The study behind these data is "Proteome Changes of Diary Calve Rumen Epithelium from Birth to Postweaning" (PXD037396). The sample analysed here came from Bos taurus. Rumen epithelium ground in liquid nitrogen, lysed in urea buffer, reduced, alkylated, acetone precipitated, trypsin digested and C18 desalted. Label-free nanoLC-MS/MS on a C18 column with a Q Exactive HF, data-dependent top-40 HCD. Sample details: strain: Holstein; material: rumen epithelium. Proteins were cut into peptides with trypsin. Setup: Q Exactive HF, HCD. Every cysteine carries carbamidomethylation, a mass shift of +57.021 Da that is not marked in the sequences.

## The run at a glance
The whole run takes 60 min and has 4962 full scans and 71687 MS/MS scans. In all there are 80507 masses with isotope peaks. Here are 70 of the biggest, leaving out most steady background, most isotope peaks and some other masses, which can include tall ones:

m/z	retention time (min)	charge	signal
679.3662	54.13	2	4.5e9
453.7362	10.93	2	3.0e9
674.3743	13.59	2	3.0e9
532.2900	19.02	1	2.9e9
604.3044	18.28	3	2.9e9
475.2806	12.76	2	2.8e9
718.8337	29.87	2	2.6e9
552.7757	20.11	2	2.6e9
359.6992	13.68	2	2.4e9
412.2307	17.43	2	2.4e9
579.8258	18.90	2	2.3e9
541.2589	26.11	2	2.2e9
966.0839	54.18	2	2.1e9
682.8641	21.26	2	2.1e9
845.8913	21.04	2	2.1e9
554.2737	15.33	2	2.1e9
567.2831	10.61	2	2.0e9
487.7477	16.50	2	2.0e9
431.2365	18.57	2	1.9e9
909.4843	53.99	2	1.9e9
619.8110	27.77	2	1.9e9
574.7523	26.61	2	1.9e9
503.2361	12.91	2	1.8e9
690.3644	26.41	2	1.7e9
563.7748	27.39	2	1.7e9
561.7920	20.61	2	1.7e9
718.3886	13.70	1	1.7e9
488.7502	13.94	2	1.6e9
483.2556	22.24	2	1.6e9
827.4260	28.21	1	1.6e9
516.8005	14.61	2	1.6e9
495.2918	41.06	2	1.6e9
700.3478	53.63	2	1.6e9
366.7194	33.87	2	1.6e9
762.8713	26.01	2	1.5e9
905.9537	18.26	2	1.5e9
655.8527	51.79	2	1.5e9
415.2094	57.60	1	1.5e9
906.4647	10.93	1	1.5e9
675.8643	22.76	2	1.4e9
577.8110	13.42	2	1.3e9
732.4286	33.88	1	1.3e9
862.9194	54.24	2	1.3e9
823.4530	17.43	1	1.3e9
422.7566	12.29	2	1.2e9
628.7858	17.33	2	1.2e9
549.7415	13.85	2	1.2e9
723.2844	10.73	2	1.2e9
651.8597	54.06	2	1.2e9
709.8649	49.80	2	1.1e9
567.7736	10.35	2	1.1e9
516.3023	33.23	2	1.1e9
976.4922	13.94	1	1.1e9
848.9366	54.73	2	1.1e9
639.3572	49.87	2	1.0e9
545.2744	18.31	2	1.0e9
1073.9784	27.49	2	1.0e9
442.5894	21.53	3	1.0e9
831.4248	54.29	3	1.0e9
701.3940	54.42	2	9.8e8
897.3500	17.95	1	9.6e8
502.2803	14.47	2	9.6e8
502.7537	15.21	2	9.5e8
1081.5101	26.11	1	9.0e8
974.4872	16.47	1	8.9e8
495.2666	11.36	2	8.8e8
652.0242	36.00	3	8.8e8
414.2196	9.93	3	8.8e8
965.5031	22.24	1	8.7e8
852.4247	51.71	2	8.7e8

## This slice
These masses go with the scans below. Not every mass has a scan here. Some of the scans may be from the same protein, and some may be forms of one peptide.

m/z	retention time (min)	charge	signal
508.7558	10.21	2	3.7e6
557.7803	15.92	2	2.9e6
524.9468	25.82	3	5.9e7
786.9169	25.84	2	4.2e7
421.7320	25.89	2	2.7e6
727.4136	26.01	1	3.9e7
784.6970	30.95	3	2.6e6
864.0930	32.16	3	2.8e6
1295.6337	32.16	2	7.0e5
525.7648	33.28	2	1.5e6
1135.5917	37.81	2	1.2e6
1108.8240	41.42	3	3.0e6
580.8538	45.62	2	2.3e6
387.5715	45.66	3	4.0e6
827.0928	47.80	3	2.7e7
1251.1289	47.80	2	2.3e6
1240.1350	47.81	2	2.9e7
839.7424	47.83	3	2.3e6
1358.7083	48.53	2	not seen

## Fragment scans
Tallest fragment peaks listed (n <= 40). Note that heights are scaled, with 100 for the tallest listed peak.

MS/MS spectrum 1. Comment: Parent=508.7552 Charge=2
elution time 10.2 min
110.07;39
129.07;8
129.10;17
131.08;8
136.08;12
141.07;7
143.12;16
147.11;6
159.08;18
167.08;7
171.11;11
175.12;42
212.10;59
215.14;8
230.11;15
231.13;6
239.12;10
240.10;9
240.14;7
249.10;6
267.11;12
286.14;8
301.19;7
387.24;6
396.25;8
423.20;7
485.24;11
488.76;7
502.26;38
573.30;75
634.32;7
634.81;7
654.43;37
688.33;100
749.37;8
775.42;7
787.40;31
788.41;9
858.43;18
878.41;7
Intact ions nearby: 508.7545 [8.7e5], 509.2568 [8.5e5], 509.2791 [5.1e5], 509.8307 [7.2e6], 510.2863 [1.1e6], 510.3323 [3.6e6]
Sequence: ASAVDAPTER, 99%
Fragment assignments:
m/z 688.33: y6
m/z 573.30: y5
m/z 212.10: b3-H2O
m/z 175.12: y1
m/z 502.26: y4
m/z 787.40: y7
m/z 159.08: b2
m/z 858.43: y8
m/z 143.12: internal-AV-CO
m/z 230.11: b3
m/z 171.11: internal-AV
m/z 485.24: y4-NH3
m/z 286.14: internal-AVD
m/z 131.08: a2
m/z 141.07: b2-H2O

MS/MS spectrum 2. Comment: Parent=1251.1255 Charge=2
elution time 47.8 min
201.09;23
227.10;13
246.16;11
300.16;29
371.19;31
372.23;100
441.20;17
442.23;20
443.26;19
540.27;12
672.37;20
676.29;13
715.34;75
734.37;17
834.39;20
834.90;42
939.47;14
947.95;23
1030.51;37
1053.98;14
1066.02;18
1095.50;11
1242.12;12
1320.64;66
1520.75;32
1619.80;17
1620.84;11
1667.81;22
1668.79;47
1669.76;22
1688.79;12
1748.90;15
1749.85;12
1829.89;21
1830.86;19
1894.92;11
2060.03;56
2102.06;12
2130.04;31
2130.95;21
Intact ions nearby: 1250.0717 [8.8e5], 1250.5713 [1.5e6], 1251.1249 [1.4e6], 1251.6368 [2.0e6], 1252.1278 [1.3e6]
Sequence: AEVAAPDVEVSLPSVEVDTQAPGAK with a sodium ion in place of a proton (+21.982 Da); the site is not settled, 40%
Fragment assignments:
m/z 372.23: y4
m/z 1320.64: y13
m/z 2060.03: y20
m/z 1030.51: y20^2
m/z 1520.75: y15
m/z 371.19: b4
m/z 2130.04: b21
m/z 300.16: b3
m/z 201.09: b2
m/z 1829.89: b18
m/z 672.37: y7
m/z 442.23: b5
m/z 443.26: y5
m/z 1066.02: y21^2
m/z 441.20: internal-PDVE
m/z 540.27: internal-PDVEV
m/z 1242.12: precursor-H2O^2

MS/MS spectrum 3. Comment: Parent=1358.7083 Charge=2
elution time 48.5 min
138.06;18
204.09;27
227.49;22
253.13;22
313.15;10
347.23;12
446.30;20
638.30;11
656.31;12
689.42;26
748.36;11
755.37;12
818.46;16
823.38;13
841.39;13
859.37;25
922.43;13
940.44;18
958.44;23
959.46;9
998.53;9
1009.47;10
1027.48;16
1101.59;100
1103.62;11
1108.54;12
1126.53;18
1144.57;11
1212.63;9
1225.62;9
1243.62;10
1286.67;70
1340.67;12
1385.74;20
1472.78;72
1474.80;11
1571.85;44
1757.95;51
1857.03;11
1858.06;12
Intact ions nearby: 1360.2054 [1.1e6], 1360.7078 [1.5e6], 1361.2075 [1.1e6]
Sequence: VSSTDGPSQVSVVSVGQPWEGSVVTVK at M+1, 90%
Fragment assignments:
m/z 1101.59: y10
m/z 1472.78: y14
m/z 1286.67: y12
m/z 1757.95: y17
m/z 1571.85: y15
m/z 689.42: y7
m/z 859.37: b9
m/z 958.44: b10
m/z 446.30: y4
m/z 1385.74: y13
m/z 1126.53: b12-H2O
m/z 940.44: b10-H2O
m/z 1027.48: b11-H2O
m/z 818.46: y8
m/z 347.23: y3
m/z 1144.57: b12
m/z 1857.03: y18
m/z 313.15: internal-PSQ
m/z 1243.62: b13
m/z 1212.63: y11-NH3
m/z 1225.62: b13-H2O

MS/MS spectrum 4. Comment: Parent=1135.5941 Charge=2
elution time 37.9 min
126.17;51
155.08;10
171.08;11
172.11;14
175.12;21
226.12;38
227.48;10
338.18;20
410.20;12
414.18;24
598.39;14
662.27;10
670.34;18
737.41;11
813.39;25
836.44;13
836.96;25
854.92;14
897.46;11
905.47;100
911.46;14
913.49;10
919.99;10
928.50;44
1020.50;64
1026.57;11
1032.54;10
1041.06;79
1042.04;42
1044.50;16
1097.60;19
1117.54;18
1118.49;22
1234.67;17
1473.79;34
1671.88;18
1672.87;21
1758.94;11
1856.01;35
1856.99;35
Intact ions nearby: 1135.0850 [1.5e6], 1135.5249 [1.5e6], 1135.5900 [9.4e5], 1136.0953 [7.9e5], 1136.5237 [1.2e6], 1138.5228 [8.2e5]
Sequence: GMPGAPSPTPAAHALGEEGPALIK at M+1, 90%
Fragment assignments:
m/z 1041.06: y22^2
m/z 928.50: y19^2
m/z 226.12: internal-PGA
m/z 1856.01: y19
m/z 1473.79: y15
m/z 414.18: b5
m/z 1672.87: y17 M+1
m/z 1097.60: y11
m/z 1671.88: y17
m/z 1234.67: y12
m/z 598.39: y6
m/z 836.44: y17^2
m/z 410.20: internal-PGAPS
m/z 1026.57: y10
m/z 737.41: y15^2
m/z 1758.94: y18
m/z 1032.54: y22-NH3^2
m/z 919.99: y19-NH3^2
m/z 913.49: y9

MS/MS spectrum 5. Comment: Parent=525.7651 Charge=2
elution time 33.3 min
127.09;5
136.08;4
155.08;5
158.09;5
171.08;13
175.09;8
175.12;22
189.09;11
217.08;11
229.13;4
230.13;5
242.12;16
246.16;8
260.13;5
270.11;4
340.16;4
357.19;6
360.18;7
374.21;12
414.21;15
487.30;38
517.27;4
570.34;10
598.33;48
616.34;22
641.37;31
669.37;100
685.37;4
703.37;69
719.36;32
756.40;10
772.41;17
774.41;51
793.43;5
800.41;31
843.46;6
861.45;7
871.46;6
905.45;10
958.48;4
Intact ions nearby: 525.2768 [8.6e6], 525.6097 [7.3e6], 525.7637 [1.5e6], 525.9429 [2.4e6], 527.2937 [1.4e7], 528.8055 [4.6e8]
Sequence: STAAPGGWFR at M+1, 60%
Fragment assignments:
m/z 719.36: y6
m/z 175.12: y1
m/z 242.12: b3-H2O
m/z 171.08: b2-H2O
m/z 189.09: b2
m/z 360.18: y6^2
m/z 861.45: y8
m/z 260.13: b3
m/z 158.09: y1-NH3

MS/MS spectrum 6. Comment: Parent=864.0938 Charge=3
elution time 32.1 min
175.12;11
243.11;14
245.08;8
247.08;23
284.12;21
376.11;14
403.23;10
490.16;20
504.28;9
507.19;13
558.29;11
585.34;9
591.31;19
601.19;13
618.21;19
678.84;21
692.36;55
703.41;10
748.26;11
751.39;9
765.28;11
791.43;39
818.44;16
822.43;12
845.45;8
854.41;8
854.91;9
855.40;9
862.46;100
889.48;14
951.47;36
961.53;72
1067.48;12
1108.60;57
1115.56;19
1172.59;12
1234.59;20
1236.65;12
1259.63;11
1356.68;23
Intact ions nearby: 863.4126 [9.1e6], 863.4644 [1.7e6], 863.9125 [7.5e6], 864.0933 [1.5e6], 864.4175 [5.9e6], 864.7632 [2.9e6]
Sequence: VGIHGGVMAEPADPSGPEADSTQIVR, 90%
Fragment assignments:
m/z 951.47: b10
m/z 1356.68: y13
m/z 284.12: internal-PAD
m/z 678.84: y13^2
m/z 1234.59: b13
m/z 1115.56: y10
m/z 818.44: y7
m/z 889.48: y8
m/z 1172.59: y11
m/z 822.43: b9
m/z 558.29: y10^2
m/z 1259.63: y12
m/z 175.12: y1
m/z 703.41: y6
m/z 751.39: b8

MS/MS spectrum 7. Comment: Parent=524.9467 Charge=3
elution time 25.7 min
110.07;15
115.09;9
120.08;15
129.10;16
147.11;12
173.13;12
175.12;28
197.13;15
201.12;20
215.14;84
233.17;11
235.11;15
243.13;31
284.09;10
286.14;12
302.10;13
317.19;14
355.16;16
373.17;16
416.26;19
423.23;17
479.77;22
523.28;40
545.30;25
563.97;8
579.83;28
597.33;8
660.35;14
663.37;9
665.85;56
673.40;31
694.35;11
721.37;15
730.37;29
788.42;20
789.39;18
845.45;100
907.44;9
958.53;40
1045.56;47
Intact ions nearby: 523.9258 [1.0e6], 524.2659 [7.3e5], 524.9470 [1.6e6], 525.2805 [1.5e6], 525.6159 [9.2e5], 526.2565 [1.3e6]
Sequence: LEGDLSLGDKEVAAR, 99%
Fragment assignments:
m/z 845.45: y8
m/z 215.14: a2
m/z 665.85: y13^2
m/z 1045.56: y10
m/z 958.53: y9
m/z 523.28: y10^2
m/z 243.13: b2
m/z 673.40: y6
m/z 730.37: y14^2
m/z 175.12: y1
m/z 579.83: y11^2
m/z 545.30: y5
m/z 479.77: y9^2
m/z 201.12: internal-LS
m/z 788.42: y7
m/z 416.26: y4
m/z 423.23: y8^2
m/z 355.16: internal-DKE-H2O
m/z 373.17: internal-DKE
m/z 721.37: y14-H2O^2
m/z 317.19: y3
m/z 302.10: internal-EGD
m/z 173.13: internal-LS-CO
m/z 286.14: internal-GDL
m/z 284.09: internal-EGD-H2O

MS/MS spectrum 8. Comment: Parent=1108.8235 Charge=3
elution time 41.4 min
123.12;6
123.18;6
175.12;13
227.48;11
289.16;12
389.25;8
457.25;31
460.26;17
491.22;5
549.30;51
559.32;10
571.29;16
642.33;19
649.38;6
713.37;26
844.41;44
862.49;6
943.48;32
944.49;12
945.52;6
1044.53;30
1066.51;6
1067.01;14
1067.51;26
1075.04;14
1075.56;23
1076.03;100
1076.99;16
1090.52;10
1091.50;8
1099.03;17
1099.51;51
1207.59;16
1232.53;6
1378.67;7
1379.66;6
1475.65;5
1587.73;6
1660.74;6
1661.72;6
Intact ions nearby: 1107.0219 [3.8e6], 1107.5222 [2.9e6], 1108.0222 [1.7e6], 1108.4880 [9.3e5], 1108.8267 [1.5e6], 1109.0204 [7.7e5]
Sequence: SDPSGTCSLHTAASTLEDDGNYTVMAANPQGR at M+1, 70%; else SDPSGTCSLHTAASTLEDDGN[Deamidated]YTVMAANPQGR, 10%
Fragment assignments, assuming the first:
m/z 844.41: y8
m/z 943.48: y9
m/z 457.25: y4
m/z 1044.53: y10
m/z 713.37: y7
m/z 642.33: y6
m/z 1207.59: y11
m/z 571.29: y5
m/z 175.12: y1

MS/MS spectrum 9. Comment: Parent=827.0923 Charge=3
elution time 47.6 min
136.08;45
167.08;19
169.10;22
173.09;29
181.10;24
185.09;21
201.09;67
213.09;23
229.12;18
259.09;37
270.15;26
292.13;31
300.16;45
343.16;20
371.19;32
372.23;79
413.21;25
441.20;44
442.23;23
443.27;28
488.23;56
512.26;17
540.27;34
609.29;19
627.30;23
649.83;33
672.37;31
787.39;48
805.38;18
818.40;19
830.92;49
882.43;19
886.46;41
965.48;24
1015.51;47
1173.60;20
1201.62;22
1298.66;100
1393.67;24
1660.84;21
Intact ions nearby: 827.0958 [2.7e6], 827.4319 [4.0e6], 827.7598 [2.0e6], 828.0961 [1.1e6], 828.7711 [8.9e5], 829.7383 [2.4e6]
Sequence: AEVAAPDVEVSLPSVEVDTQAPGAK, 99%
Fragment assignments:
m/z 1298.66: y13
m/z 372.23: y4
m/z 201.09: b2
m/z 787.39: y8
m/z 1015.51: y10
m/z 300.16: b3
m/z 441.20: internal-PDVE
m/z 886.46: y9
m/z 540.27: internal-PDVEV
m/z 649.83: y13^2
m/z 371.19: b4
m/z 672.37: y7
m/z 173.09: a2
m/z 443.27: y5
m/z 413.21: internal-PSVE
m/z 442.23: b5
m/z 213.09: internal-PD
m/z 627.30: internal-PDVEVS
m/z 169.10: internal-AP
m/z 1201.62: y12
m/z 185.09: internal-PS
m/z 882.43: b9
m/z 167.08: internal-PS-H2O
m/z 229.12: internal-EV

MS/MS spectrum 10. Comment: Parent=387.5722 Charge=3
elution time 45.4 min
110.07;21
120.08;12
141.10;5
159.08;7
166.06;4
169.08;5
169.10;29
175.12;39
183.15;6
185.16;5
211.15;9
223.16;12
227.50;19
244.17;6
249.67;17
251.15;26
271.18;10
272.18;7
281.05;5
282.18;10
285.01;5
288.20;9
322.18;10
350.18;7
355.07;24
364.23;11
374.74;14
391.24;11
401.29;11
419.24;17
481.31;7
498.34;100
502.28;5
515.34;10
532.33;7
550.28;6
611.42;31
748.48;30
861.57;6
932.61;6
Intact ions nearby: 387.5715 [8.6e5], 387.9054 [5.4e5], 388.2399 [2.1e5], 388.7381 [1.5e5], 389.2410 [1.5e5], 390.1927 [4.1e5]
Sequence: MPALHLPIIR, 99%
Fragment assignments:
m/z 498.34: y4
m/z 175.12: y1
m/z 611.42: y5
m/z 748.48: y6
m/z 169.10: internal-PA
m/z 251.15: internal-LH
m/z 110.07: immonium H
m/z 249.67: y4^2
m/z 419.24: internal-PALH
m/z 374.74: y6^2
m/z 401.29: y3
m/z 364.23: internal-LHL
m/z 515.34: y9^2
m/z 271.18: y2-NH3
m/z 282.18: internal-PAL
m/z 322.18: internal-ALH
m/z 288.20: y2
m/z 532.33: internal-PALHL
m/z 481.31: y4-NH3
m/z 550.28: b5
m/z 861.57: y7
m/z 932.61: y8
m/z 141.10: internal-PA-CO

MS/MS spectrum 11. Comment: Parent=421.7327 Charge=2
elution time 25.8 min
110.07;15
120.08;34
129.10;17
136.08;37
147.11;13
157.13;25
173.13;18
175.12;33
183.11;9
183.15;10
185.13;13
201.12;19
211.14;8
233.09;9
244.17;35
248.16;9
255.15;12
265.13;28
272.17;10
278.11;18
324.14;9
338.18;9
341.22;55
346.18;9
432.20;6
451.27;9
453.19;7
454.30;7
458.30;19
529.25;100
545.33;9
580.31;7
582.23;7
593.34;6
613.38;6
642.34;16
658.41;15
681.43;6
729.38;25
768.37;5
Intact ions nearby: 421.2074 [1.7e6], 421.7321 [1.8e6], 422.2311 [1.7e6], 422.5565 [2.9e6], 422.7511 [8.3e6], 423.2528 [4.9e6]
Sequence: LSLPCPR, 99%
Fragment assignments:
m/z 529.25: y4
m/z 175.12: y1
m/z 265.13: y4^2
m/z 729.38: y6
m/z 201.12: b2
m/z 173.13: a2
m/z 642.34: y5
m/z 255.15: y2-NH3
m/z 272.17: y2
m/z 183.11: b2-H2O
m/z 432.20: y3
Looks chimeric with: WHEEVEIYR, 3+, precursor 420.87. Ions: b2 324.14, y2 338.18, y3 451.27, b3 453.19, y4 580.31, b4 582.23

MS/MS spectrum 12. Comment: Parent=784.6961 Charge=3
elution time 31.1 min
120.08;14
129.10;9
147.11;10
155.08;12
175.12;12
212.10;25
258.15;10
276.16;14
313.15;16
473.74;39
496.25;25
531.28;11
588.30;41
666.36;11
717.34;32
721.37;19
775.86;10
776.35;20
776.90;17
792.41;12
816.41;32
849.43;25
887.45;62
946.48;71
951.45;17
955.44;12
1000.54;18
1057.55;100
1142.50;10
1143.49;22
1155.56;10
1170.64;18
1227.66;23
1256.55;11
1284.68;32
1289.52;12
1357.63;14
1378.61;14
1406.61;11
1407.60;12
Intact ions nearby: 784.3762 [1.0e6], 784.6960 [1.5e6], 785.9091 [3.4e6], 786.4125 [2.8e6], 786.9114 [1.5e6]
Sequence: ESFSPEDREETVPGAGAMVTSR, 90%
Fragment assignments:
m/z 946.48: y10
m/z 473.74: y10^2
m/z 849.43: y9
m/z 721.37: y7
m/z 951.45: y18^2
m/z 1378.61: a12
m/z 120.08: immonium F
m/z 175.12: y1
m/z 1289.52: b11-H2O
m/z 792.41: y8
m/z 1406.61: b12

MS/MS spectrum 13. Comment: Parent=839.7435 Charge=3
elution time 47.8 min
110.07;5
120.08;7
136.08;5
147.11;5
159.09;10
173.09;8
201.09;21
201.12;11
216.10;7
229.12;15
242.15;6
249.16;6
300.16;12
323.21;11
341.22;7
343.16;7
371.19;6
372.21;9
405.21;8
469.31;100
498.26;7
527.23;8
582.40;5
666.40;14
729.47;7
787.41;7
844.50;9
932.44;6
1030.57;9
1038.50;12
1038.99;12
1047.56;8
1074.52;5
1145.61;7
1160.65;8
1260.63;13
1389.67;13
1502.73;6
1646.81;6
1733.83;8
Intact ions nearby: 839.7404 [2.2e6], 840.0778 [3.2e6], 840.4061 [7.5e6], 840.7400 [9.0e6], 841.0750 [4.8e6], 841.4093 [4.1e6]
Sequence: AEVAAPDVEVSLPSVEVDTQAPGAK and a calcium ion in place of two protons (+37.947 Da), position not fixed by the fragments, 40%
Fragment assignments:
m/z 201.09: b2
m/z 1260.63: b13-H2O
m/z 300.16: b3
m/z 1038.50: y20^2
m/z 201.12: y2-NH3
m/z 173.09: a2
m/z 527.23: y10^2
m/z 787.41: y8
m/z 371.19: b4
m/z 932.44: y18^2
m/z 242.15: internal-VAA
m/z 147.11: y1

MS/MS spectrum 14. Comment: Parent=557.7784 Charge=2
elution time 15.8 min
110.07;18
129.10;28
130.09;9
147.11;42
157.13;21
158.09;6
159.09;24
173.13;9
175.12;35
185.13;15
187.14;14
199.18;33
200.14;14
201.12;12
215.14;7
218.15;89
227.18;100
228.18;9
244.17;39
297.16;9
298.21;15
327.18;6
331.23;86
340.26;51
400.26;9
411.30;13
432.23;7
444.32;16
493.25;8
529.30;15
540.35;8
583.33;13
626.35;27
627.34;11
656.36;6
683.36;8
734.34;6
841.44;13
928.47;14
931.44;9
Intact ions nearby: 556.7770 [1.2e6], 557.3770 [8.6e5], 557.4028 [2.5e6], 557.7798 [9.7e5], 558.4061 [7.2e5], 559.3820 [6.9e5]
Sequence: WSSQPEGPVK, 99%
Fragment assignments:
m/z 147.11: y1
m/z 129.10: y1-H2O
m/z 626.35: y6
m/z 159.09: immonium W
m/z 529.30: y5
m/z 928.47: y9
m/z 841.44: y8
m/z 400.26: y4
m/z 130.09: y1-NH3

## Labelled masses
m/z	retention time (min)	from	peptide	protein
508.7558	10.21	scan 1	ASAVDAPTER	AHNAK2
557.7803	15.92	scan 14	WSSQPEGPVK	AHNAK2
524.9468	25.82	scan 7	LEGDLSLGDKEVAAR	AHNAK2
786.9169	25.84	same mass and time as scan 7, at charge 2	LEGDLSLGDKEVAAR	AHNAK2
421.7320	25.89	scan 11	LSLPCPR	AHNAK2
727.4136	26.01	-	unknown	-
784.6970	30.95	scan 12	ESFSPEDREETVPGAGAMVTSR	AHNAK2
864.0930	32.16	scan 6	VGIHGGVMAEPADPSGPEADSTQIVR	AHNAK2
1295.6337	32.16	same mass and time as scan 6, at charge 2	VGIHGGVMAEPADPSGPEADSTQIVR	AHNAK2
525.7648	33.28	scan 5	STAAPGGWFR at M+1 (uncertain)	AHNAK2, if the peptide is right
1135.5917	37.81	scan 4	GMPGAPSPTPAAHALGEEGPALIK at M+1	AHNAK2
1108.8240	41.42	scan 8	SDPSGTCSLHTAASTLEDDGNYTVMAANPQGR at M+1 (uncertain)	PALLD
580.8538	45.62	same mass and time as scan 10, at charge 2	MPALHLPIIR	AHNAK2
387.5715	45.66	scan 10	MPALHLPIIR	AHNAK2
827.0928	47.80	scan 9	AEVAAPDVEVSLPSVEVDTQAPGAK	AHNAK2
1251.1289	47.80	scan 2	AEVAAPDVEVSLPSVEVDTQAPGAK plus a sodium ion in place of a proton (+21.982 Da), site not determined (only a guess)	AHNAK2, if the peptide is right
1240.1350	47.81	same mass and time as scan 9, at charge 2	AEVAAPDVEVSLPSVEVDTQAPGAK	AHNAK2
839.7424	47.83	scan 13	AEVAAPDVEVSLPSVEVDTQAPGAK with a calcium ion in place of two protons (+37.947 Da); the site is not settled (only a guess)	AHNAK2, if the peptide is right
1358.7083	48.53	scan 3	VSSTDGPSQVSVVSVGQPWEGSVVTVK at M+1	AHNAK2

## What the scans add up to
- Scans 1, 3, 4, 6, 7, 9, 10, 11, 12 and 14: 10 peptides of AHNAK nucleoprotein 2 (AHNAK2, A0A3Q1MK97). These scans cover residues 652-666, 963-987, 4931-4937, 5112-5121, 5132-5141, 5148-5171, 5270-5279, 5282-5308, 5397-5422 and 5651-5672 of its 5697 residues. Scans 2, 5 and 13 may belong here too.